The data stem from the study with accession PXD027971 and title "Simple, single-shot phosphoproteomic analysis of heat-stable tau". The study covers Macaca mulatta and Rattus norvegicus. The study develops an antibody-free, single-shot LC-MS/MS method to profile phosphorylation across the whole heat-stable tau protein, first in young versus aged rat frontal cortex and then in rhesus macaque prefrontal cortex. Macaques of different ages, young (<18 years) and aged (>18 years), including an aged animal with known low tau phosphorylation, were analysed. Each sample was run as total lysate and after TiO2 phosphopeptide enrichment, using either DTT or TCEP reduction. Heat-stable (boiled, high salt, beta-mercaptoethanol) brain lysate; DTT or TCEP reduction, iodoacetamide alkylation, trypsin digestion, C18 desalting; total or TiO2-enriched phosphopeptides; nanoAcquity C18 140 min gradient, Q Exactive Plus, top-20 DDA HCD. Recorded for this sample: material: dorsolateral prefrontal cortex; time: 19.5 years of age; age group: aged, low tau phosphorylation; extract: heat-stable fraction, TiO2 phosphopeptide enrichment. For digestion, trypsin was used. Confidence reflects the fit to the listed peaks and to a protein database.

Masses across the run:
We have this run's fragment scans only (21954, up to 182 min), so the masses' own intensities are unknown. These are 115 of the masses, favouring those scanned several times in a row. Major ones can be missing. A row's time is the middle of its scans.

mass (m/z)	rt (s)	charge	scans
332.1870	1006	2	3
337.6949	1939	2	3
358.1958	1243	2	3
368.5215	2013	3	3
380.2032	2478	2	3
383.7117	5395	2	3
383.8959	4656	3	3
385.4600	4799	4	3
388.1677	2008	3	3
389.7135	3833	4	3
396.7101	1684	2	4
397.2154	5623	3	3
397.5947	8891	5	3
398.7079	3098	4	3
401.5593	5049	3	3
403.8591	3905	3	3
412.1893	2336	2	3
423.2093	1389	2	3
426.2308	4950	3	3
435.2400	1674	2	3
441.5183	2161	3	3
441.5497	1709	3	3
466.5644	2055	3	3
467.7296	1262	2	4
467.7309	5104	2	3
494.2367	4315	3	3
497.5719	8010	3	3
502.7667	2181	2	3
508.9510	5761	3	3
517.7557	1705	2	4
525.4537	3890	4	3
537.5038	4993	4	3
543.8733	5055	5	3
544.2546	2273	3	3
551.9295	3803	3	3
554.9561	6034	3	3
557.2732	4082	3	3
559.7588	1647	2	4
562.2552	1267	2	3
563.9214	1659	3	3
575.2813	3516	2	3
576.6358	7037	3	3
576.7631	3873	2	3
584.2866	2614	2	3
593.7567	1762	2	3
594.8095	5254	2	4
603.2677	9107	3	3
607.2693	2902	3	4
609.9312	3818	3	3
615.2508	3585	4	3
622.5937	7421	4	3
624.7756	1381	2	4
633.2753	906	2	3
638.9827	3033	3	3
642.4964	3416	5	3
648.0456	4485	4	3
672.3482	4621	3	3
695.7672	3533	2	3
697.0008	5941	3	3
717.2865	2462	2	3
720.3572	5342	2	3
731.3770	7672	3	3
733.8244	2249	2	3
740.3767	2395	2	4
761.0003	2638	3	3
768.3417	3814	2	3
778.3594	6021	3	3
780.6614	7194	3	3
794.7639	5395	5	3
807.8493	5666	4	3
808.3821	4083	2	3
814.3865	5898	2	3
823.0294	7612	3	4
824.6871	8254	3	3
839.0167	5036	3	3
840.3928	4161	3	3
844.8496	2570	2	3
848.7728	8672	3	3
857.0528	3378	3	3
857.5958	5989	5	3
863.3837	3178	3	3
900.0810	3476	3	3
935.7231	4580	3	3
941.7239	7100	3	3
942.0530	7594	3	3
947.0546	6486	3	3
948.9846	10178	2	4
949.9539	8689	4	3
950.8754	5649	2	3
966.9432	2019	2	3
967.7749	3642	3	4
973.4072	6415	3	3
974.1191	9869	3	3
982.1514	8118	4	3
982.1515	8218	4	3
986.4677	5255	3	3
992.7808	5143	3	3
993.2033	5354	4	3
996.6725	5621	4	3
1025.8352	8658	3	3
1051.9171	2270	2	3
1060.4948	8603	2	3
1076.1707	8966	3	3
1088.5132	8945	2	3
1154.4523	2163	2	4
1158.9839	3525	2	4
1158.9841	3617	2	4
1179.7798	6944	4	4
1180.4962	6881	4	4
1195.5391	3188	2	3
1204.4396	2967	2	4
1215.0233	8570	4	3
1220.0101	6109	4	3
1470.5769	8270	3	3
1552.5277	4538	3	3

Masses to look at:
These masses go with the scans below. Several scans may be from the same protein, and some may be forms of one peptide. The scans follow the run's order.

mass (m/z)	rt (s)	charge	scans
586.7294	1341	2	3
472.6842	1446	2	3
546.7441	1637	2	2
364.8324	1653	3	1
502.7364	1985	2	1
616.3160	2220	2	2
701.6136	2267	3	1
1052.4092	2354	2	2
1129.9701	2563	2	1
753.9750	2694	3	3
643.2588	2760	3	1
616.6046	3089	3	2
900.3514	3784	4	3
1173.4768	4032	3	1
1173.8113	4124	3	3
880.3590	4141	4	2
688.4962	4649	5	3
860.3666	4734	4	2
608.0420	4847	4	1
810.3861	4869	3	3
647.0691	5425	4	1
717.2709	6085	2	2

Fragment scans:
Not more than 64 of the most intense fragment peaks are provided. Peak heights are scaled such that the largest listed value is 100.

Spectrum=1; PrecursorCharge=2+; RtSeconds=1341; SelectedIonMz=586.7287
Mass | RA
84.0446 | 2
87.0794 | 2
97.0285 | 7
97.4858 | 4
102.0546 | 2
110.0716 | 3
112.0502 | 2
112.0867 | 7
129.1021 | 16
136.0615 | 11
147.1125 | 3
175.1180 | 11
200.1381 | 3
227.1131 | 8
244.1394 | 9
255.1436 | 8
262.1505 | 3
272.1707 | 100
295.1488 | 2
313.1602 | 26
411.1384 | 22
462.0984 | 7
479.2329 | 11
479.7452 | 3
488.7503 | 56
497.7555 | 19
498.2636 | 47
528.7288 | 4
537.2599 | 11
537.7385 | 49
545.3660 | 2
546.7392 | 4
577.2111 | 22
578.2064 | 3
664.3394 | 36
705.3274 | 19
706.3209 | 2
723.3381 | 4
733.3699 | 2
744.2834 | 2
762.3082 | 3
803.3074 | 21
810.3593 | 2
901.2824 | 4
Assigned peaks: 175.1180 -> y1 | 272.1707 -> y2 | 498.2636 -> y4 | 762.3082 -> y6 | 244.1394 -> b2 | 411.1384 -> b3 | 901.2824 -> b7 | 255.1436 -> y2-NH3 | 664.3394 -> y6-H3PO4 | 227.1131 -> b2-NH3 | 313.1602 -> b3-H3PO4 | 577.2111 -> b5-H3PO4 | 803.3074 -> b7-H3PO4 | 537.7385 -> parent-H3PO4 2+ | 84.0446 -> immonium E-H2O | 102.0546 -> immonium E | 112.0867 -> immonium R-NH3
Leading candidate: SRS[Phospho]PS[Phospho]PEPR [0.99]

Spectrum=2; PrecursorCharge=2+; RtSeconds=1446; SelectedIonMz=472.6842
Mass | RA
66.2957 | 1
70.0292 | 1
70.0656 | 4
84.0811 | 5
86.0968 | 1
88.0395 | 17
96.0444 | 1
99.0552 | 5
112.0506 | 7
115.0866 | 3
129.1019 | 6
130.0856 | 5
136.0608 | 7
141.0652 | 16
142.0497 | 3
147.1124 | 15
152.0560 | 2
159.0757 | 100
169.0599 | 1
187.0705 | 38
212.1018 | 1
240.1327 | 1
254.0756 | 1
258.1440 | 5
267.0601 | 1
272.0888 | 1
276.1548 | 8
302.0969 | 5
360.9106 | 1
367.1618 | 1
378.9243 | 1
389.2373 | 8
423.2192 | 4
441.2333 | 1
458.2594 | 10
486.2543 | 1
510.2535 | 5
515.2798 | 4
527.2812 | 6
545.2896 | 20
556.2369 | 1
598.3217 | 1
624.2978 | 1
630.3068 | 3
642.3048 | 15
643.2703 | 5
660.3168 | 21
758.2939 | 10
Assigned peaks: 147.1124 -> y1 | 276.1548 -> y2 | 389.2373 -> y3 | 556.2369 -> y4 | 643.2703 -> y5 | 758.2939 -> y6 | 187.0705 -> b2 | 302.0969 -> b3 | 129.1019 -> y1-H2O | 130.0856 -> y1-NH3 | 258.1440 -> y2-H2O | 458.2594 -> y4-H3PO4 | 545.2896 -> y5-H3PO4 | 660.3168 -> y6-H3PO4 | 169.0599 -> b2-H2O | 88.0395 -> a1 | 159.0757 -> a2 | 84.0811 -> immonium K-NH3 | 86.0968 -> immonium L/I
Leading candidate: DADSS[Phospho]IEK [0.98]

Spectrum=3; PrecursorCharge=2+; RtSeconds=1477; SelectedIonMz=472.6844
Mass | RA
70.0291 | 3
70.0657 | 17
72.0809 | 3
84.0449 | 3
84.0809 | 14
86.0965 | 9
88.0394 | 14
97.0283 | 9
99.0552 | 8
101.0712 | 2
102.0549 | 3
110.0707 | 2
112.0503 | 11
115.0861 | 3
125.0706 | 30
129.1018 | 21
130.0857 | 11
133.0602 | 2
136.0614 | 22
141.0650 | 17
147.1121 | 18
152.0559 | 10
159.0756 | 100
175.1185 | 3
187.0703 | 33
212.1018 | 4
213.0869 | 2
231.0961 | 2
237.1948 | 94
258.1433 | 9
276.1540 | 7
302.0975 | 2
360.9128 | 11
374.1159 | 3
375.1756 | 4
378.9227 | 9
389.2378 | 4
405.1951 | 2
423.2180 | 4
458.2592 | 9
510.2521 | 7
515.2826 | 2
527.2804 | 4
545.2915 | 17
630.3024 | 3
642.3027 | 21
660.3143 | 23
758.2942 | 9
Same precursor as scan 2. The peaks in common include scan 2's b2, b3, y1, y2, y3 and y6.
Assigned peaks: 147.1121 -> y1 | 276.1540 -> y2 | 389.2378 -> y3 | 758.2942 -> y6 | 187.0703 -> b2 | 302.0975 -> b3 | 129.1018 -> y1-H2O | 130.0857 -> y1-NH3 | 258.1433 -> y2-H2O | 458.2592 -> y4-H3PO4 | 545.2915 -> y5-H3PO4 | 660.3143 -> y6-H3PO4 | 88.0394 -> a1 | 159.0756 -> a2 | 84.0449 -> immonium E-H2O | 84.0809 -> immonium K-NH3 | 86.0965 -> immonium L/I | 102.0549 -> immonium E
Leading candidate: DADSS[Phospho]IEK [0.85] / DADS[Phospho]SIEK [0.15]
The doubt is over which residue is modified.

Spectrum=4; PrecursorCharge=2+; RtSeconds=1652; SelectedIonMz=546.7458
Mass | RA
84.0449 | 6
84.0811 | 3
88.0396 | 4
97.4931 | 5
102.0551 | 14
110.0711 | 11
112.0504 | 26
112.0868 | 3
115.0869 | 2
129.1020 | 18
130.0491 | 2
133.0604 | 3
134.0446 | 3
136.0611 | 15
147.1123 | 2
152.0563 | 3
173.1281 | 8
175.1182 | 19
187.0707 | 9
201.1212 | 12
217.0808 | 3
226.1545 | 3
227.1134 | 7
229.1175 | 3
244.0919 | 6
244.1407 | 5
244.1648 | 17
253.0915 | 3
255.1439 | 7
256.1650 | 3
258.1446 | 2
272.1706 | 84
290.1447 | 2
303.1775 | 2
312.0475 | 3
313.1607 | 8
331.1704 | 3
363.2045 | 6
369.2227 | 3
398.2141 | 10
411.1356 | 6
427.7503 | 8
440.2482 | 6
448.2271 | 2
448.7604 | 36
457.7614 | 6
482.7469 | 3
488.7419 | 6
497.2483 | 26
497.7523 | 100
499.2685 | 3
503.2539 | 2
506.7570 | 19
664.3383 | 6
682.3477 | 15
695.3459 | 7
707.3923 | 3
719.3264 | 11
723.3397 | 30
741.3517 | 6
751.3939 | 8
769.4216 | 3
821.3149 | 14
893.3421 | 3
Compared with scan 1, this peptide measures about 79.97 Da lighter. The peaks in common include that scan's b2, b3, y1 and y2. Shifted by that mass: scan 1's b7 to 821.3149, y6 to 682.3477.
Assigned peaks: 175.1182 -> y1 | 272.1706 -> y2 | 682.3477 -> y6 | 244.1407 -> b2 | 411.1356 -> b3 | 821.3149 -> b7 | 255.1439 -> y2-NH3 | 664.3383 -> y6-H2O | 227.1134 -> b2-NH3 | 313.1607 -> b3-H3PO4 | 497.2483 -> b5-H3PO4 | 723.3397 -> b7-H3PO4 | 497.7523 -> parent-H3PO4 2+ | 84.0449 -> immonium E-H2O | 102.0551 -> immonium E | 112.0868 -> immonium R-NH3
Leading candidate: SRS[Phospho]PSPEPR [0.98]

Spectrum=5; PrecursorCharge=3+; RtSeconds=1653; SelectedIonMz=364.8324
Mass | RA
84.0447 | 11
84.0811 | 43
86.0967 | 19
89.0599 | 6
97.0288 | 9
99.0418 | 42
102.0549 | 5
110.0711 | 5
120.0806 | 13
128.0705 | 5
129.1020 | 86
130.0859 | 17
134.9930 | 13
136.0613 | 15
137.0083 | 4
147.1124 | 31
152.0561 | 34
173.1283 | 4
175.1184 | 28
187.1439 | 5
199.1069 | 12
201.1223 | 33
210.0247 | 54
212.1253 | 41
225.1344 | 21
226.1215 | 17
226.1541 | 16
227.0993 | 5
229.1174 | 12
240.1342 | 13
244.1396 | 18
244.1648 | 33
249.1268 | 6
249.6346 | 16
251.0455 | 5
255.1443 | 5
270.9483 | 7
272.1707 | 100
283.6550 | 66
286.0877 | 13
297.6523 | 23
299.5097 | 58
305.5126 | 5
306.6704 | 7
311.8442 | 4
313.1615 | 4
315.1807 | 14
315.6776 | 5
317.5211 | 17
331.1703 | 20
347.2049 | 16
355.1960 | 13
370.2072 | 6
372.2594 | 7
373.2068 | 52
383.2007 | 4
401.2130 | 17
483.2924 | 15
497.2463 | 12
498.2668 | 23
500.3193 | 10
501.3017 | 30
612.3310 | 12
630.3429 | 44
The same neutral mass as scan 4, at another charge and at about the same time. A modification may sit on another residue here, which would move the fragments between the two sites. Shared peaks include scan 4's b2, y1 and y2.
Assigned peaks: 175.1184 -> y1 | 272.1707 -> y2 | 401.2130 -> y3 | 498.2668 -> y4 | 249.6346 -> y4 2+ | 244.1396 -> b2 | 331.1703 -> b3 | 255.1443 -> y2-NH3 | 383.2007 -> y3-H2O | 313.1615 -> b3-H2O | 497.2463 -> b5-H3PO4 | 249.1268 -> b5-H3PO4 2+ | 297.6523 -> b6-H3PO4 2+ | 84.0447 -> immonium E-H2O | 102.0549 -> immonium E
Leading candidate: SRSPS[Phospho]PEPR [0.80] / SRS[Phospho]PSPEPR [0.20]
The doubt is over which residue is modified.

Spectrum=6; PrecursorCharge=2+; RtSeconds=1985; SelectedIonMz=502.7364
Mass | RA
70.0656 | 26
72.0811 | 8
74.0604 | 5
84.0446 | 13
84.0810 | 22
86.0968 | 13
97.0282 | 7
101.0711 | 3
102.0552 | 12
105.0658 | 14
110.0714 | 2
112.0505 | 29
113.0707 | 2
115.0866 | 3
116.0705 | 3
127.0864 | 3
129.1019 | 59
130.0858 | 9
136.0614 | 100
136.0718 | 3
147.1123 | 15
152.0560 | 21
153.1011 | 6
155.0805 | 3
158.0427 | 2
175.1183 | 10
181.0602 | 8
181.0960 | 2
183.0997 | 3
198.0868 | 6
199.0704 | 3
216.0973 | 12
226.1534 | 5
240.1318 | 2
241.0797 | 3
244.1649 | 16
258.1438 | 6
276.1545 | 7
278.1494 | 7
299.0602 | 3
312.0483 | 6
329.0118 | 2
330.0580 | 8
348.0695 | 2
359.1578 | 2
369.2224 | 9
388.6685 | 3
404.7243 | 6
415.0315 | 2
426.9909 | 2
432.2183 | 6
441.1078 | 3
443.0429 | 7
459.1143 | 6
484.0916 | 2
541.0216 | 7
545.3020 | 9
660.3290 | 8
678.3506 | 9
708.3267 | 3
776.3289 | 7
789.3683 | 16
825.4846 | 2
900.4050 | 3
Assigned peaks: 175.1183 -> y1 | 432.2183 -> y3 | 545.3020 -> y4 | 660.3290 -> y5 | 789.3683 -> y6 | 216.0973 -> b2 | 900.4050 -> y7-NH3 | 198.0868 -> b2-H2O | 199.0704 -> b2-NH3 | 84.0446 -> immonium E-H2O | 86.0968 -> immonium L/I | 101.0711 -> immonium Q | 102.0552 -> immonium E
Leading candidate: SQEDLQER [0.85] / none of these [0.15]

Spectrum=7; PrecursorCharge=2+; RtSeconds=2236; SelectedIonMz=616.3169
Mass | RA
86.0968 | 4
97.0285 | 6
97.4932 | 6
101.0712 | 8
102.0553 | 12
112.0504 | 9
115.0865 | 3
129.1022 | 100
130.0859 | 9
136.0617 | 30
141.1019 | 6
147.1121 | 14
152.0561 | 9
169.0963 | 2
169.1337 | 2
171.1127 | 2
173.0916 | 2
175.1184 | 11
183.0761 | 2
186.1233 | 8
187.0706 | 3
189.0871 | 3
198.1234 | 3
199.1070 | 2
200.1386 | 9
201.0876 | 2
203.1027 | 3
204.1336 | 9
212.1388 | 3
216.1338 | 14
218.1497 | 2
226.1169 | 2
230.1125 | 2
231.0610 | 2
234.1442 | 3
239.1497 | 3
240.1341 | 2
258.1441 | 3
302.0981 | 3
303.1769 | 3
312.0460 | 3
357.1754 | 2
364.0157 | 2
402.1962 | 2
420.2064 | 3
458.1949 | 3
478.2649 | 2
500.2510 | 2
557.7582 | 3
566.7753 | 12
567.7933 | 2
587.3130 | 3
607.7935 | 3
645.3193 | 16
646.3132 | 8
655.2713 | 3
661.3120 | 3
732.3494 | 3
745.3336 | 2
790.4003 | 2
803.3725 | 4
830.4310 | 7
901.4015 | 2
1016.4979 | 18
Assigned peaks: 147.1121 -> y1 | 204.1336 -> y2 | 420.2064 -> y4 | 645.3193 -> y6 | 830.4310 -> y8 | 1016.4979 -> y10 | 216.1338 -> b2 | 402.1962 -> b4 | 587.3130 -> b6 | 129.1022 -> y1-H2O | 130.0859 -> y1-NH3 | 186.1233 -> y2-H2O | 198.1234 -> b2-H2O | 199.1070 -> b2-NH3 | 101.0712 -> immonium Q | 102.0553 -> immonium E
Leading candidate: SKGEGKPQSEGK [0.99]

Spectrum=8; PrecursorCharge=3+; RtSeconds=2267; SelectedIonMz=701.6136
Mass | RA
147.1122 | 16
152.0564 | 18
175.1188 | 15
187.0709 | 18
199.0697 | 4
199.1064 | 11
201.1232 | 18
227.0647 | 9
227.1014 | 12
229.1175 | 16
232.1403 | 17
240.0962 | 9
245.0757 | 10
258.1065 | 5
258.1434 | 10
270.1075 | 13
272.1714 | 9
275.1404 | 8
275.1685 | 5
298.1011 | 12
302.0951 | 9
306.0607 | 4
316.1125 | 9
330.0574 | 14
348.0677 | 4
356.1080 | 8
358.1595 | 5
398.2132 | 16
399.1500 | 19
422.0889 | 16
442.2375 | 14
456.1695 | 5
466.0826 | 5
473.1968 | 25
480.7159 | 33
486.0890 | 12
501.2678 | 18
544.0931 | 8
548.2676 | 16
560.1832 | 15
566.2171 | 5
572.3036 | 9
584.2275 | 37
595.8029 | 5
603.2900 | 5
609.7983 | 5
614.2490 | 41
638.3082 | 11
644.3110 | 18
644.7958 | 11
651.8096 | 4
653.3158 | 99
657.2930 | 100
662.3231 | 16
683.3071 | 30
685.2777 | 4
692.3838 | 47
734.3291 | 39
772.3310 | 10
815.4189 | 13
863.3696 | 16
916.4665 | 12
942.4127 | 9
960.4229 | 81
Assigned peaks: 147.1122 -> y1 | 548.2676 -> y5 | 734.3291 -> y7 | 863.3696 -> y8 | 960.4229 -> y9 | 480.7159 -> y9 2+ | 772.3310 -> y15 2+ | 245.0757 -> b2 | 560.1832 -> b5 | 258.1434 -> y2-H2O | 942.4127 -> y9-H2O | 227.0647 -> b2-H2O | 356.1080 -> b3-H2O | 270.1075 -> internal PGD | 298.1011 -> internal EGE-H2O | 302.0951 -> internal DEG | 316.1125 -> internal EGE | 399.1500 -> internal EPGD | 456.1695 -> internal PGDEG | 584.2275 -> internal PGDEGQ
Leading candidate: EDEGEPGDEGQPEGEGSQEK [0.90]

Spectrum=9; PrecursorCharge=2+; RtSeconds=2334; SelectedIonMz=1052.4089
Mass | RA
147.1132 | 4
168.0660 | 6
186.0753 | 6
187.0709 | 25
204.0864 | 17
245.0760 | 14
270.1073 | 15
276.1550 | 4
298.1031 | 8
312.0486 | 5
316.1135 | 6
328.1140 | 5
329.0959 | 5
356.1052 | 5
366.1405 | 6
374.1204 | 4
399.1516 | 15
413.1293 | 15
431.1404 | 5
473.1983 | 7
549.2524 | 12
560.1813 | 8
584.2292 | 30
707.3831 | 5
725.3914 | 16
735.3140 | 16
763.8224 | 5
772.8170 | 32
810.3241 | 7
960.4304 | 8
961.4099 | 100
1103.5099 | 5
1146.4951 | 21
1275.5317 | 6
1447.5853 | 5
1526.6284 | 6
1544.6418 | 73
Relative to scan 8, the neutral mass is about 0.98 Da heavier. Recurring here: that scan's b2, b5 and y1. Moved by the same mass, divided by the ion's charge: that scan's y5 to 549.2524, y7 to 735.3140, y9 to 961.4099, y15 2+ to 772.8170.
Assigned peaks: 147.1132 -> y1 | 276.1550 -> y2 | 549.2524 -> y5 | 735.3140 -> y7 | 961.4099 -> y9 | 1146.4951 -> y11 | 1275.5317 -> y12 | 1447.5853 -> y14 | 1544.6418 -> y15 | 772.8170 -> y15 2+ | 245.0760 -> b2 | 374.1204 -> b3 | 431.1404 -> b4 | 560.1813 -> b5 | 1526.6284 -> y15-H2O | 763.8224 -> y15-H2O 2+ | 356.1052 -> b3-H2O | 413.1293 -> b4-H2O | 187.0709 -> internal EG | 270.1073 -> internal PGD | 298.1031 -> internal EGE-H2O | 316.1135 -> internal EGE | 399.1516 -> internal EPGD | 584.2292 -> internal PGDEGQ
Leading candidate: EDEGEPGDEGQPEGEGSQ[Deamidated]EK [0.95]

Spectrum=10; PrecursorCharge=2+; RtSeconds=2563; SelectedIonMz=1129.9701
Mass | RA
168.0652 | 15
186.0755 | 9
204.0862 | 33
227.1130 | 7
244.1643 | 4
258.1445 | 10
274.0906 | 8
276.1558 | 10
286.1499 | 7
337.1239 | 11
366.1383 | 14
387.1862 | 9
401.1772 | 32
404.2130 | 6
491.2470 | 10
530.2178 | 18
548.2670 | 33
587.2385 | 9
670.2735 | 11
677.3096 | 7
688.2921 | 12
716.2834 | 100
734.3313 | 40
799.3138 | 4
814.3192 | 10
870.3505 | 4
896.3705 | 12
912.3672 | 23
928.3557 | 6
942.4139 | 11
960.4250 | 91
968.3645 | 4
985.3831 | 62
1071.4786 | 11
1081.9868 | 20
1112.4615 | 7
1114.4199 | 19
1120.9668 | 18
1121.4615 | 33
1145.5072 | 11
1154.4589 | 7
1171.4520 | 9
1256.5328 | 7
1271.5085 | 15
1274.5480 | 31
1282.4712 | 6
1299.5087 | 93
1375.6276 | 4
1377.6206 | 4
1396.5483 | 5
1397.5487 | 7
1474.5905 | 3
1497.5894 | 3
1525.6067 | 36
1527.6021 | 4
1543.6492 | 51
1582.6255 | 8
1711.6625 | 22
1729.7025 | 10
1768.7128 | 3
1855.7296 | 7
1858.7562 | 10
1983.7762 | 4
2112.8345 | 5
Compared with scan 8, the neutral mass is about 156.11 Da heavier. Shared peaks include that scan's y5, y7 and y9. Shifted by that mass: that scan's b2 to 401.1772 (b3 here), b5 to 716.2834 (b6 here).
Assigned peaks: 276.1558 -> y2 | 404.2130 -> y3 | 491.2470 -> y4 | 548.2670 -> y5 | 677.3096 -> y6 | 734.3313 -> y7 | 960.4250 -> y9 | 1145.5072 -> y11 | 1274.5480 -> y12 | 1543.6492 -> y15 | 1729.7025 -> y17 | 1858.7562 -> y18 | 286.1499 -> b2 | 401.1772 -> b3 | 530.2178 -> b4 | 587.2385 -> b5 | 716.2834 -> b6 | 870.3505 -> b8 | 985.3831 -> b9 | 1114.4199 -> b10 | 1171.4520 -> b11 | 1299.5087 -> b12 | 1396.5483 -> b13 | 1525.6067 -> b14 | 1582.6255 -> b15 | 1711.6625 -> b16 | 1855.7296 -> b18 | 928.3557 -> b18 2+ | 1983.7762 -> b19 | 2112.8345 -> b20 | 258.1445 -> y2-H2O | 387.1862 -> y3-NH3 | 942.4139 -> y9-H2O | 1256.5328 -> y12-H2O | 968.3645 -> b9-NH3 | 1282.4712 -> b12-NH3 | 688.2921 -> a6 | 1271.5085 -> a12 | 1120.9668 -> parent-H2O 2+ | 1121.4615 -> parent-NH3 2+ | 1397.5487 -> b13 isotope
Leading candidate: REDEGEPGDEGQPEGEGSQEK [0.99]

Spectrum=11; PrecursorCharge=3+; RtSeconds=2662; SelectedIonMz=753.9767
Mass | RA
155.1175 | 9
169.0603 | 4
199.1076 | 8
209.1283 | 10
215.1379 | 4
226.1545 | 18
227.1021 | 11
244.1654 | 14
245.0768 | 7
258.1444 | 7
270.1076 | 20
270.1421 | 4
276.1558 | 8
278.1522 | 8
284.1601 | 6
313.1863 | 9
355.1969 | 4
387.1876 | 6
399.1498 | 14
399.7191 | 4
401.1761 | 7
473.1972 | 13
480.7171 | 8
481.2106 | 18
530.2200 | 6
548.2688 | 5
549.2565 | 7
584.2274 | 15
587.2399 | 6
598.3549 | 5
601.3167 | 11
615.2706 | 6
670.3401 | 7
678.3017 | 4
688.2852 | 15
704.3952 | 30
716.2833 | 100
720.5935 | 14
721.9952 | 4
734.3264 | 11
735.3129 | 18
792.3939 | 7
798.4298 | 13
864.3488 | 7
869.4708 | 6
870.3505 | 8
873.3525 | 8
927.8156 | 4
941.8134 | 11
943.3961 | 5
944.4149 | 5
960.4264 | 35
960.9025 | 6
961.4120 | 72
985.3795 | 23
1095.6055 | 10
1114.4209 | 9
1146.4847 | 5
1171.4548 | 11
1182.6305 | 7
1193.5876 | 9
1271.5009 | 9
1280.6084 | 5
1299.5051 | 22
Against scan 10, this peptide measures about 0.98 Da heavier. Shared peaks include scan 10's b5, b6, b8, b9, b10, b11, b12 and y2. Moved by the same mass: that scan's y5 to 549.2565, y6 to 678.3017, y7 to 735.3129, y9 to 961.4120, y11 to 1146.4847.
Assigned peaks: 276.1558 -> y2 | 549.2565 -> y5 | 678.3017 -> y6 | 735.3129 -> y7 | 864.3488 -> y8 | 961.4120 -> y9 | 481.2106 -> y9 2+ | 1146.4847 -> y11 | 401.1761 -> b3 | 530.2200 -> b4 | 587.2399 -> b5 | 716.2833 -> b6 | 870.3505 -> b8 | 985.3795 -> b9 | 1114.4209 -> b10 | 1171.4548 -> b11 | 1299.5051 -> b12 | 258.1444 -> y2-H2O | 387.1876 -> y3-H2O | 943.3961 -> y9-H2O | 688.2852 -> a6 | 199.1076 -> internal EP-CO | 227.1021 -> internal EP | 245.0768 -> internal ED | 270.1076 -> internal PGD | 399.1498 -> internal EPGD | 584.2274 -> internal PGDEGQ
Leading candidate: REDEGEPGDEGQPEGEGSQ[Deamidated]EK [0.90]

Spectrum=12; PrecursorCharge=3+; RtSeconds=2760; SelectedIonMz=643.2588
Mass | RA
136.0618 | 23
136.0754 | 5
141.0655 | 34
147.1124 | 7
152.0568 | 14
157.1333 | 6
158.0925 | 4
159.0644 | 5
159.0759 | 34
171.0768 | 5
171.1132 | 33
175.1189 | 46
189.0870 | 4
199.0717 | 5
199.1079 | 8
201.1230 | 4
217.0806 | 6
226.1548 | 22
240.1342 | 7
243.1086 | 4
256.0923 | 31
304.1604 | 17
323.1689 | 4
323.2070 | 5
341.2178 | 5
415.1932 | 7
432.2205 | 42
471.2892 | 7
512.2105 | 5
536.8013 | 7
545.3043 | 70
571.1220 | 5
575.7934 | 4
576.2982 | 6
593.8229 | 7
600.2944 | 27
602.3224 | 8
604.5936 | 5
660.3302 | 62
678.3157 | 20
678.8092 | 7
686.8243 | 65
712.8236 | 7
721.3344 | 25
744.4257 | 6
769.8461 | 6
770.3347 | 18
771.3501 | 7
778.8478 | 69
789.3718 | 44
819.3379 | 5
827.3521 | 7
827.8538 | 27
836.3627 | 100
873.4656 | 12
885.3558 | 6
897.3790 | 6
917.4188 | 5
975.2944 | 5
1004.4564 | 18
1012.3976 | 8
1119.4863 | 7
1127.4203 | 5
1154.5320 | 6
Compared with scan 6, this peptide measures about 923.30 Da heavier. The peaks in common include that scan's y1, y3, y4, y5 and y6.
Assigned peaks: 175.1189 -> y1 | 304.1604 -> y2 | 432.2205 -> y3 | 545.3043 -> y4 | 660.3302 -> y5 | 789.3718 -> y6 | 917.4188 -> y7 | 1004.4564 -> y8 | 1119.4863 -> y9 | 686.8243 -> y11 2+ | 770.3347 -> y12 2+ | 885.3558 -> y14 2+ | 159.0759 -> b2 | 158.0925 -> y1-NH3 | 415.1932 -> y3-NH3 | 771.3501 -> y6-H2O | 678.3157 -> y11-NH3 2+ | 721.3344 -> y12-H3PO4 2+ | 778.8478 -> y13-H3PO4 2+ | 836.3627 -> y14-H3PO4 2+ | 141.0655 -> b2-H2O | 256.0923 -> b3-H2O | 189.0870 -> internal TD-CO | 199.0717 -> internal TD-H2O | 217.0806 -> internal TD
Leading candidate: GTDDS[Phospho]PRDSQEDLQER [0.99]

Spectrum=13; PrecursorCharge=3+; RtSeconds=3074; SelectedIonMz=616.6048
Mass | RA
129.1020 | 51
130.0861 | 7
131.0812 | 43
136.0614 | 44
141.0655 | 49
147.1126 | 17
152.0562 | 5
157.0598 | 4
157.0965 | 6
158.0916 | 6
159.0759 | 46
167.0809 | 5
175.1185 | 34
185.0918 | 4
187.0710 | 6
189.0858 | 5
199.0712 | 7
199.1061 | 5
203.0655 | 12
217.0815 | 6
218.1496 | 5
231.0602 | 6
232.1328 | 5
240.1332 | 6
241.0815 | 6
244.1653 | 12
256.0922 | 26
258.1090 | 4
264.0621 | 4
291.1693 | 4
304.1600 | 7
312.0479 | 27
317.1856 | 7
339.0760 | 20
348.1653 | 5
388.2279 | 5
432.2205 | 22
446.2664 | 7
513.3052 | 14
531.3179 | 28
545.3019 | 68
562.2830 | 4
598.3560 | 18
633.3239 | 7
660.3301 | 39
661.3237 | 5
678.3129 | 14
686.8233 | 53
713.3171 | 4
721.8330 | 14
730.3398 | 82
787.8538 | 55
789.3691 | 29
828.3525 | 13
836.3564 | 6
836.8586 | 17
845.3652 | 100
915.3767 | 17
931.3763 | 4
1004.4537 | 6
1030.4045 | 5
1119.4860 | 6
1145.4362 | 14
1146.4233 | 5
Relative to scan 12, the neutral mass is about 79.96 Da lighter. Recurring here: scan 12's y2, y3, y4, y5, y6, y8, y9 and y11 2+. Shifted by that mass, divided by the ion's charge: that scan's y12 2+ to 730.3398, y14 2+ to 845.3652.
Assigned peaks: 175.1185 -> y1 | 304.1600 -> y2 | 432.2205 -> y3 | 545.3019 -> y4 | 660.3301 -> y5 | 789.3691 -> y6 | 1004.4537 -> y8 | 1119.4860 -> y9 | 686.8233 -> y11 2+ | 730.3398 -> y12 2+ | 787.8538 -> y13 2+ | 845.3652 -> y14 2+ | 159.0759 -> b2 | 931.3763 -> b9 | 158.0916 -> y1-NH3 | 678.3129 -> y11-NH3 2+ | 721.8330 -> y12-NH3 2+ | 836.3564 -> y14-H2O 2+ | 836.8586 -> y14-NH3 2+ | 141.0655 -> b2-H2O | 256.0922 -> b3-H2O | 131.0812 -> a2 | 157.0965 -> internal SP-CO | 167.0809 -> internal SP-H2O | 185.0918 -> internal SP | 189.0858 -> internal TD-CO | 199.0712 -> internal TD-H2O | 203.0655 -> internal DS | 217.0815 -> internal TD | 231.0602 -> internal DD | 258.1090 -> internal QE | 713.3171 -> internal PRDSQE
Leading candidate: GTDDSPRDSQEDLQER [0.99]

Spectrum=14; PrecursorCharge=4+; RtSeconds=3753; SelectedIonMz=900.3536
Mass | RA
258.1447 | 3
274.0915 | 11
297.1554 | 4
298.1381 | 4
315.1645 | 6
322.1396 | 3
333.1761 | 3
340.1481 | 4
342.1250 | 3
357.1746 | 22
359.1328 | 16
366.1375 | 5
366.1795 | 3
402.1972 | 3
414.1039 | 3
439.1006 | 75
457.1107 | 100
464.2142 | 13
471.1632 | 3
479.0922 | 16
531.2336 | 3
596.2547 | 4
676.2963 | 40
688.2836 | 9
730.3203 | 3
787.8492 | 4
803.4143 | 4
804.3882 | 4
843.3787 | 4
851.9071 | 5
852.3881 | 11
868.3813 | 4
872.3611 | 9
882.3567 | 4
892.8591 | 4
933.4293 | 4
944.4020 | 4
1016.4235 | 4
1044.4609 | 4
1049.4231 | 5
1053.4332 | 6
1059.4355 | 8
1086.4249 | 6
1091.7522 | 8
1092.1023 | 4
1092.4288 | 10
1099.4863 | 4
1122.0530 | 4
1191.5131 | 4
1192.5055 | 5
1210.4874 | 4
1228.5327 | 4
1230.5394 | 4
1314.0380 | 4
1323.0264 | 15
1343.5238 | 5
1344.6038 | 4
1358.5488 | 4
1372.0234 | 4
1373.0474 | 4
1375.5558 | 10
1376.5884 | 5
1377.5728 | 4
Assigned peaks: 333.1761 -> y3 | 464.2142 -> y4 | 676.2963 -> y6 | 804.3882 -> y7 | 933.4293 -> y8 | 1191.5131 -> y10 | 596.2547 -> y10 2+ | 357.1746 -> b3 | 1099.4863 -> b10 | 1228.5327 -> b11 | 315.1645 -> y3-H2O | 1044.4609 -> y9-H2O | 1375.5558 -> y12-H3PO4 | 688.2836 -> y12-H3PO4 2+ | 787.8492 -> y14-H3PO4 2+ | 1372.0234 -> y24-H3PO4 2+ | 340.1481 -> b3-NH3 | 342.1250 -> internal PED | 402.1972 -> internal SEGK
Leading candidate: NLESEGKPEDEGS[Phospho]TEDEAKS[Phospho]DEEEKPDMEGK [0.60] / NLESEGKPEDEGST[Phospho]EDEAKS[Phospho]DEEEKPDMEGK [0.30]
The doubt is over which residue is modified.

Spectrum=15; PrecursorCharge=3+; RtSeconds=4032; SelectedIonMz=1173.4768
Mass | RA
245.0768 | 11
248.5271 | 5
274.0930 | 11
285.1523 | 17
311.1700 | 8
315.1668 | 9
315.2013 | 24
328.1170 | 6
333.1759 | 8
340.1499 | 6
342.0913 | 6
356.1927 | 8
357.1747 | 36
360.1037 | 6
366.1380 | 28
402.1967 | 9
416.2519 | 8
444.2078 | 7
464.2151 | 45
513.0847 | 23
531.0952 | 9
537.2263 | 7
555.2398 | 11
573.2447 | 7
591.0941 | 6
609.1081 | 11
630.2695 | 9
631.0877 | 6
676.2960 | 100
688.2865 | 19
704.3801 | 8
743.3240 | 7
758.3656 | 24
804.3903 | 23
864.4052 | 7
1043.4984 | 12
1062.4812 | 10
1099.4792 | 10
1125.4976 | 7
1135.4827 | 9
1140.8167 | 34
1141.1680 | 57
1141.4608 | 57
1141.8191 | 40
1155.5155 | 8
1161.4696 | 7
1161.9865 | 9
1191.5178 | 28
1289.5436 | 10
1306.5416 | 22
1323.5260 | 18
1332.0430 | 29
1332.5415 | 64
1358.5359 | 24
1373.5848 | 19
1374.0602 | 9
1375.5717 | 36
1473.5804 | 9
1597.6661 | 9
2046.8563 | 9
Assigned peaks: 333.1759 -> y3 | 464.2151 -> y4 | 676.2960 -> y6 | 804.3903 -> y7 | 1062.4812 -> y9 | 1191.5178 -> y10 | 1306.5416 -> y11 | 1473.5804 -> y26 2+ | 357.1747 -> b3 | 444.2078 -> b4 | 573.2447 -> b5 | 630.2695 -> b6 | 758.3656 -> b7 | 1099.4792 -> b10 | 315.1668 -> y3-H2O | 1375.5717 -> y12-H3PO4 | 688.2865 -> y12-H3PO4 2+ | 1161.4696 -> y21-H3PO4 2+ | 1332.0430 -> y24-H3PO4 2+ | 340.1499 -> b3-NH3 | 555.2398 -> b5-H2O | 1140.8167 -> parent-H3PO4 3+ | 245.0768 -> internal ED | 402.1967 -> internal SEGK | 1332.5415 -> y24-H3PO4 2+ isotope
Leading candidate: NLESEGKPEDEGSTEDEAKS[Phospho]DEEEKPDMEGK [0.85] / none of these [0.15]

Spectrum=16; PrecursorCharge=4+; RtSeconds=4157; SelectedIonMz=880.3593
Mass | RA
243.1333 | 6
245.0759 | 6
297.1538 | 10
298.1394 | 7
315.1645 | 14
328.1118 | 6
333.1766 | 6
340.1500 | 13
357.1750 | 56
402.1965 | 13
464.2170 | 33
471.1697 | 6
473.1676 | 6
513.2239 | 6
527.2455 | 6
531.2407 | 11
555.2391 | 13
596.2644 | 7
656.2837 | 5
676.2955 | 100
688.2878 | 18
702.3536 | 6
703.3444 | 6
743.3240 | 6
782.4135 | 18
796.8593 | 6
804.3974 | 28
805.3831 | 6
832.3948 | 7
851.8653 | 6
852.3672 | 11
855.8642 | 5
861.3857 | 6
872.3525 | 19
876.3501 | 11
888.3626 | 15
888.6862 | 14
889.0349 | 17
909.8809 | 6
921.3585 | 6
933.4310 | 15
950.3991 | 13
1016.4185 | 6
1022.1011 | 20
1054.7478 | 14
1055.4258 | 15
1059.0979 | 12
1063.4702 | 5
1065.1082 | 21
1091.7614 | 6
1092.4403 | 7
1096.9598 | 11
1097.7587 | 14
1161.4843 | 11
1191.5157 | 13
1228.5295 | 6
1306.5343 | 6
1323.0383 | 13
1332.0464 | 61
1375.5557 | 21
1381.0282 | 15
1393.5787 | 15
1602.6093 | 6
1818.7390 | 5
Assigned peaks: 333.1766 -> y3 | 464.2170 -> y4 | 676.2955 -> y6 | 804.3974 -> y7 | 933.4310 -> y8 | 1191.5157 -> y10 | 596.2644 -> y10 2+ | 1306.5343 -> y11 | 1393.5787 -> y12 | 796.8593 -> y14 2+ | 861.3857 -> y15 2+ | 1381.0282 -> y24 2+ | 1054.7478 -> y28 3+ | 1097.7587 -> y29 3+ | 357.1750 -> b3 | 1228.5295 -> b11 | 315.1645 -> y3-H2O | 1375.5557 -> y12-H2O | 688.2878 -> y12-H2O 2+ | 852.3672 -> y15-H2O 2+ | 1818.7390 -> y16-H2O | 909.8809 -> y16-H2O 2+ | 1096.9598 -> y20-H3PO4 2+ | 1161.4843 -> y21-H3PO4 2+ | 1332.0464 -> y24-H3PO4 2+ | 340.1500 -> b3-NH3 | 555.2391 -> b5-H2O | 950.3991 -> b18-H3PO4 2+ | 855.8642 -> parent-H3PO4 4+ | 243.1333 -> internal LE | 245.0759 -> internal ED | 402.1965 -> internal SEGK | 471.1697 -> internal PEDE | 473.1676 -> internal PDME
Leading candidate: NLESEGKPEDEGS[Phospho]TEDEAKSDEEEKPDMEGK [0.45] / NLESEGKPEDEGST[Phospho]EDEAKSDEEEKPDMEGK [0.25] / NLESEGKPEDEGSTEDEAKS[Phospho]DEEEKPDMEGK [0.25]
The doubt is over which residue is modified.

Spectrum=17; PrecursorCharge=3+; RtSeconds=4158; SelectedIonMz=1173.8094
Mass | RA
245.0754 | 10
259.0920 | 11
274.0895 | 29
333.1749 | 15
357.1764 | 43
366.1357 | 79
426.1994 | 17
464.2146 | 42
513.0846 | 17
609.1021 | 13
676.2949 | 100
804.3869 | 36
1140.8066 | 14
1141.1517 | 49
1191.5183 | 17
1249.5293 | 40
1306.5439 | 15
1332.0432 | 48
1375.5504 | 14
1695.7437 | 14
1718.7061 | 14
Assigned peaks: 333.1749 -> y3 | 464.2146 -> y4 | 676.2949 -> y6 | 804.3869 -> y7 | 1191.5183 -> y10 | 1306.5439 -> y11 | 357.1764 -> b3 | 1375.5504 -> y12-H3PO4 | 1332.0432 -> y24-H3PO4 2+ | 426.1994 -> b4-H2O | 1140.8066 -> parent-H3PO4 3+ | 245.0754 -> internal ED | 259.0920 -> internal EE
Leading candidate: NLESEGKPEDEGSTEDEAKS[Phospho]DEEEKPDMEGK isolated at M+1 [0.35] / NLESEGKPEDEGS[Phospho]TEDEAKSDEEEKPDMEGK isolated at M+1 [0.35] / NLESEGKPEDEGST[Phospho]EDEAKSDEEEKPDMEGK isolated at M+1 [0.15]
The doubt is over which residue is modified.

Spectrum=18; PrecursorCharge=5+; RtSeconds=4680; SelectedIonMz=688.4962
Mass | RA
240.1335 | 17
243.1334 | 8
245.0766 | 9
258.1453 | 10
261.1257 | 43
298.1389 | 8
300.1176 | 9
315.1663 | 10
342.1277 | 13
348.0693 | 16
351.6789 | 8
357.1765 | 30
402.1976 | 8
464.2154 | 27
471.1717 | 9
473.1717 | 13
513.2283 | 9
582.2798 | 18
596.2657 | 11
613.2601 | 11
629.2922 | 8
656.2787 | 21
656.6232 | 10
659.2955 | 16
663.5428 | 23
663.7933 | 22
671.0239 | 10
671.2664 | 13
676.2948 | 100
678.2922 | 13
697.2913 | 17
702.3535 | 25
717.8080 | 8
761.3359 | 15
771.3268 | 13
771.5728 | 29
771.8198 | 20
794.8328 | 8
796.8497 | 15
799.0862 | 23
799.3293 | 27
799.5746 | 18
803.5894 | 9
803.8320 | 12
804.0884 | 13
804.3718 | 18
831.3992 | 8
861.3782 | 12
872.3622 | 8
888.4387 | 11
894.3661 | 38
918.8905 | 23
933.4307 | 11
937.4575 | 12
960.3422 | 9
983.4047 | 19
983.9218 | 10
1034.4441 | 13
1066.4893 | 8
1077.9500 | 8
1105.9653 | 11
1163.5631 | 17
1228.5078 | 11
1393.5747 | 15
Against scan 15, this peptide measures about 79.96 Da lighter. Shared peaks include scan 15's b3, y4 and y6.
Assigned peaks: 464.2154 -> y4 | 676.2948 -> y6 | 933.4307 -> y8 | 596.2657 -> y10 2+ | 1393.5747 -> y12 | 697.2913 -> y12 2+ | 761.3359 -> y13 2+ | 796.8497 -> y14 2+ | 861.3782 -> y15 2+ | 918.8905 -> y16 2+ | 983.4047 -> y17 2+ | 1105.9653 -> y20 2+ | 894.3661 -> y24 3+ | 357.1765 -> b3 | 315.1663 -> y3-H2O | 342.1277 -> internal PED | 402.1976 -> internal SEGK | 471.1717 -> internal PEDE | 473.1717 -> internal PDME
Leading candidate: NLESEGKPEDEGSTEDEAKSDEEEKPDMEGK [0.90]

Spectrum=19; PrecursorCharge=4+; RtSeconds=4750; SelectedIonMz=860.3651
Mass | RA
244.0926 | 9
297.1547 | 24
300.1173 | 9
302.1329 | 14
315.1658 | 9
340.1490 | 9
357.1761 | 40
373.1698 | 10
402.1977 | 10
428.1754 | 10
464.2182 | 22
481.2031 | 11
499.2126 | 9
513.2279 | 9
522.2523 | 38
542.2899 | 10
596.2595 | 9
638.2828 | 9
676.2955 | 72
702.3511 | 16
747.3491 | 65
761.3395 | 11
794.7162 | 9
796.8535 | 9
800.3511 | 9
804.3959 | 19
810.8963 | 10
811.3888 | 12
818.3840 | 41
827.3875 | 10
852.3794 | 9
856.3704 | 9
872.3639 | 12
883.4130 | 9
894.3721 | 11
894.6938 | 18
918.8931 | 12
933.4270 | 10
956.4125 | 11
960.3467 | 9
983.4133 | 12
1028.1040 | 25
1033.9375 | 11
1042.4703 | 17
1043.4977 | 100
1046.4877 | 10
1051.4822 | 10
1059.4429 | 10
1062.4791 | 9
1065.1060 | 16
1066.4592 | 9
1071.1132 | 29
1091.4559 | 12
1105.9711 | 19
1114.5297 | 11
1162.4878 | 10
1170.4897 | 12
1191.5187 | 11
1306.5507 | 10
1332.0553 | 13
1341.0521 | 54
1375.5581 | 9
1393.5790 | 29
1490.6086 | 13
Same neutral mass as scan 18, in a different charge state. The peaks in common include scan 18's y10 2+, y12, y13 2+, y14 2+, y16 2+, y17 2+, y20 2+ and y24 3+.
Assigned peaks: 464.2182 -> y4 | 676.2955 -> y6 | 804.3959 -> y7 | 933.4270 -> y8 | 1062.4791 -> y9 | 1191.5187 -> y10 | 596.2595 -> y10 2+ | 1306.5507 -> y11 | 1393.5790 -> y12 | 761.3395 -> y13 2+ | 796.8535 -> y14 2+ | 918.8931 -> y16 2+ | 983.4133 -> y17 2+ | 1033.9375 -> y18 2+ | 1105.9711 -> y20 2+ | 1170.4897 -> y21 2+ | 1341.0521 -> y24 2+ | 894.3721 -> y24 3+ | 1028.1040 -> y28 3+ | 1071.1132 -> y29 3+ | 357.1761 -> b3 | 315.1658 -> y3-H2O | 1375.5581 -> y12-H2O | 852.3794 -> y15-H2O 2+ | 1332.0553 -> y24-H2O 2+ | 340.1490 -> b3-NH3 | 402.1977 -> internal SEGK
Leading candidate: NLESEGKPEDEGSTEDEAKSDEEEKPDMEGK [0.99]

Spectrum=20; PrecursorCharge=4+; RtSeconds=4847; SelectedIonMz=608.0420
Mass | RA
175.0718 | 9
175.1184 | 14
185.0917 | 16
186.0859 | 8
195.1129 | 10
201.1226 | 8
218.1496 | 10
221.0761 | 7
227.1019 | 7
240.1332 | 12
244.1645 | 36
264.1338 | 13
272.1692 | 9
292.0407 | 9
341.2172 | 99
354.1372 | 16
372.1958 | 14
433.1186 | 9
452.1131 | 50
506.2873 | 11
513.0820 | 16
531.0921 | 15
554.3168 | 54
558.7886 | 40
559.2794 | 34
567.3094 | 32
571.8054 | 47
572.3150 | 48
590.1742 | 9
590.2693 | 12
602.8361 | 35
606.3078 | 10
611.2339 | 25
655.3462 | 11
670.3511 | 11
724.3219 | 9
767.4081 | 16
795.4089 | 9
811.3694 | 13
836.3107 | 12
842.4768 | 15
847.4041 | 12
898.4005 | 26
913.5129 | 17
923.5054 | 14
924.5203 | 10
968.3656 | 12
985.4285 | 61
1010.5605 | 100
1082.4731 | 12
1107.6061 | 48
Assigned peaks: 244.1645 -> y2 | 341.2172 -> y3 | 567.3094 -> y5 | 842.4768 -> y7 | 913.5129 -> y8 | 1010.5605 -> y9 | 1107.6061 -> y10 | 554.3168 -> y10 2+ | 602.8361 -> y11 2+ | 670.3511 -> internal PAFKPE
Leading candidate: AASSDQLRDNS[Phospho]PPPAFKPEPPK [0.55] / AASS[Phospho]DQLRDNSPPPAFKPEPPK [0.20] / AAS[Phospho]SDQLRDNSPPPAFKPEPPK [0.15]
The doubt is over which residue is modified.

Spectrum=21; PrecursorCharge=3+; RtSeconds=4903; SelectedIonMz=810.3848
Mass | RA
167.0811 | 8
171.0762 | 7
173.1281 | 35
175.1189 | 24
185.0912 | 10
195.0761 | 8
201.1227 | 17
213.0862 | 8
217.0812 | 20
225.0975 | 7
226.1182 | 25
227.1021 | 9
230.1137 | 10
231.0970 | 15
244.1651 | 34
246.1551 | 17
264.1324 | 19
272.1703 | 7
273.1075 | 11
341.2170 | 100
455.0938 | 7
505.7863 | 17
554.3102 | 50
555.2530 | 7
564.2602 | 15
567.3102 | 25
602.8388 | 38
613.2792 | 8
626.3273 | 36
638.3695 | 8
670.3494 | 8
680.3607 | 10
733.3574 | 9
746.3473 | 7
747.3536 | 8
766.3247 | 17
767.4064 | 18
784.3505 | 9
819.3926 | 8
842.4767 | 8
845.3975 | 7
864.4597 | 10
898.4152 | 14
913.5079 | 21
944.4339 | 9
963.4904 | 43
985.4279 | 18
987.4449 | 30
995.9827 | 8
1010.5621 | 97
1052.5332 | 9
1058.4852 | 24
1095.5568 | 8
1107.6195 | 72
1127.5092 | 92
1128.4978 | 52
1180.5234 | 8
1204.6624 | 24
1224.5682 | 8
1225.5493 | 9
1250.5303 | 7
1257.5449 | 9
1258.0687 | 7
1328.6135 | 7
Assigned peaks: 244.1651 -> y2 | 341.2170 -> y3 | 567.3102 -> y5 | 842.4767 -> y7 | 913.5079 -> y8 | 1010.5621 -> y9 | 505.7863 -> y9 2+ | 1107.6195 -> y10 | 554.3102 -> y10 2+ | 1204.6624 -> y11 | 602.8388 -> y11 2+ | 230.1137 -> b3 | 944.4339 -> b9 | 1058.4852 -> b10 | 1127.5092 -> b11-H3PO4 | 564.2602 -> b11-H3PO4 2+ | 1224.5682 -> b12-H3PO4 | 995.9827 -> b19-H3PO4 2+ | 227.1021 -> internal PE | 670.3494 -> internal PAFKPE
Leading candidate: AASSDQLRDNS[Phospho]PPPAFKPEPPK [0.98]

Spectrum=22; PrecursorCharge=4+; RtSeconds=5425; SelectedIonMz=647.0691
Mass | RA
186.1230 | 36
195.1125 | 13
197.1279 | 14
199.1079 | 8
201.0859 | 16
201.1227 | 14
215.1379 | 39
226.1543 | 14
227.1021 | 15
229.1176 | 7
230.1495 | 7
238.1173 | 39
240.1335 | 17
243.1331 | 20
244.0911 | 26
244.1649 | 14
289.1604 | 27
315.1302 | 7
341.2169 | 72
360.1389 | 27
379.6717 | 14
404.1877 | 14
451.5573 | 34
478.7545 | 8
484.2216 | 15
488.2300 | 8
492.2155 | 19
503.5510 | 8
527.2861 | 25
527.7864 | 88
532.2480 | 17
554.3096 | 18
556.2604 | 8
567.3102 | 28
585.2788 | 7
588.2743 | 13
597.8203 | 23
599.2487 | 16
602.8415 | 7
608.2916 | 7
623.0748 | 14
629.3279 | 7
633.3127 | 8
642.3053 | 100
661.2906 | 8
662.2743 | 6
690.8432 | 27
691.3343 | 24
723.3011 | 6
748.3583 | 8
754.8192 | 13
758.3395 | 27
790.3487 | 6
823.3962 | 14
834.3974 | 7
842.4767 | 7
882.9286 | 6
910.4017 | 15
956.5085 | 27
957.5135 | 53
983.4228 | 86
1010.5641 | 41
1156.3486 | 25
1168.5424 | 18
Relative to scan 21, this peptide measures about 156.11 Da heavier. Shared peaks include that scan's y2, y3, y5, y7, y9, y10 2+ and y11 2+.
Assigned peaks: 244.1649 -> y2 | 341.2169 -> y3 | 567.3102 -> y5 | 842.4767 -> y7 | 1010.5641 -> y9 | 554.3096 -> y10 2+ | 602.8415 -> y11 2+ | 588.2743 -> b6 | 226.1543 -> y2-H2O | 642.3053 -> b12-H3PO4 2+ | 690.8432 -> b13-H3PO4 2+ | 823.3962 -> b16-H3PO4 2+
Leading candidate: RAASSDQLRDNS[Phospho]PPPAFKPEPPK [0.80] / none of these [0.20]

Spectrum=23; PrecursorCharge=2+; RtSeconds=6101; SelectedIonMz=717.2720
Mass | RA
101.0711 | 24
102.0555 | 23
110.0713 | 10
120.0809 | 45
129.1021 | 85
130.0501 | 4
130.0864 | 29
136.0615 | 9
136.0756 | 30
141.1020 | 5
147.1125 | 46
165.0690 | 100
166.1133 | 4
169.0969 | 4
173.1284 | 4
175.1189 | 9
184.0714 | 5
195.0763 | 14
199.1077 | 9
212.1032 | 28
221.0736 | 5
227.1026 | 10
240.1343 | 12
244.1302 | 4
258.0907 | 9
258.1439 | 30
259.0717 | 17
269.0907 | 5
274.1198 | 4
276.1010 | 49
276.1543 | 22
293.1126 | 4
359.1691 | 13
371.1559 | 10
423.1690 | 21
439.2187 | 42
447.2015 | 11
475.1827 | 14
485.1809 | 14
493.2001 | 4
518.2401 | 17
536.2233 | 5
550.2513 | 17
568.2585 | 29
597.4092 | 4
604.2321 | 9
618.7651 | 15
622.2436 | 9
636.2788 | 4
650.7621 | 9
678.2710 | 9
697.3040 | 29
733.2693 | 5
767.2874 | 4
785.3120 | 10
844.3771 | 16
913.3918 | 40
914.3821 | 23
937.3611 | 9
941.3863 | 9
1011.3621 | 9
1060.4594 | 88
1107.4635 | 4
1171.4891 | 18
Assigned peaks: 147.1125 -> y1 | 276.1543 -> y2 | 439.2187 -> y3 | 568.2585 -> y4 | 697.3040 -> y5 | 844.3771 -> y6 | 1011.3621 -> y7 | 276.1010 -> b2 | 423.1690 -> b3 | 129.1021 -> y1-H2O | 130.0864 -> y1-NH3 | 258.1439 -> y2-H2O | 550.2513 -> y4-H2O | 913.3918 -> y7-H3PO4 | 1060.4594 -> y8-H3PO4 | 212.1032 -> b2-CH4SO | 258.0907 -> b2-H2O | 259.0717 -> b2-NH3 | 359.1691 -> b3-CH4SO | 293.1126 -> internal EY | 101.0711 -> immonium Q | 102.0555 -> immonium E | 120.0809 -> immonium F | 136.0756 -> immonium Y
Leading candidate: M[Oxidation]QFS[Phospho]FEEYEK [0.99]

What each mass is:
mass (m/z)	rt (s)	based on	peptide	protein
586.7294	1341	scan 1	SRS[Phospho]PS[Phospho]PEPR	TJP2
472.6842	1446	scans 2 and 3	DADSS[Phospho]IEK	Tac1
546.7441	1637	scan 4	SRS[Phospho]PSPEPR	TJP2
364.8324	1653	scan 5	SRSPS[Phospho]PEPR (site uncertain)	TJP2
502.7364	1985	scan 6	SQEDLQER	TCEAL5
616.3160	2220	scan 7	SKGEGKPQSEGK	TCEAL5
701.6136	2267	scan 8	EDEGEPGDEGQPEGEGSQEK	TCEAL5
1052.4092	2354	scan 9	EDEGEPGDEGQPEGEGSQ[Deamidated]EK	TCEAL5
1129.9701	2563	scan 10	REDEGEPGDEGQPEGEGSQEK	TCEAL5
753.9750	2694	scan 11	REDEGEPGDEGQPEGEGSQ[Deamidated]EK	TCEAL5
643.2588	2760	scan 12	GTDDS[Phospho]PRDSQEDLQER	TCEAL5
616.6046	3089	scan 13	GTDDSPRDSQEDLQER	TCEAL5
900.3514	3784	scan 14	NLESEGKPEDEGS[Phospho]TEDEAKS[Phospho]DEEEKPDMEGK (site uncertain)	TCEAL5
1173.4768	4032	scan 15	NLESEGKPEDEGSTEDEAKS[Phospho]DEEEKPDMEGK	TCEAL5
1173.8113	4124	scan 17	NLESEGKPEDEGSTEDEAKS[Phospho]DEEEKPDMEGK isolated at M+1 (site uncertain)	TCEAL5
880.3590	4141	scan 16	NLESEGKPEDEGS[Phospho]TEDEAKSDEEEKPDMEGK (site uncertain)	TCEAL5
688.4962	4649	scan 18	NLESEGKPEDEGSTEDEAKSDEEEKPDMEGK	TCEAL5
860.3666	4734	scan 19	NLESEGKPEDEGSTEDEAKSDEEEKPDMEGK	TCEAL5
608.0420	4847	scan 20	AASSDQLRDNS[Phospho]PPPAFKPEPPK (site uncertain)	TJP2
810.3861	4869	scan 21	AASSDQLRDNS[Phospho]PPPAFKPEPPK	TJP2
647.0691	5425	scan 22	RAASSDQLRDNS[Phospho]PPPAFKPEPPK (uncertain)	TJP2, if the peptide is right
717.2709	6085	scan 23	M[Oxidation]QFS[Phospho]FEEYEK	IQSEC2

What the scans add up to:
- Scans 1, 4, 5, 20 and 21: 2 peptides of Tight junction protein 2 (TJP2, A0A1D5QPT5). These scans cover residues 321-329 and 1005-1026 of its 1219 residues. Scan 22 may belong here too.
- Scans 6, 7, 8, 9, 10, 11, 12, 13, 14, 15, 16, 17, 18 and 19: 6 peptides of Transcription elongation factor A like 5 (TCEAL5, F6XD25). These scans cover residues 17-47, 54-74, 78-89 and 123-138 of its 206 residues.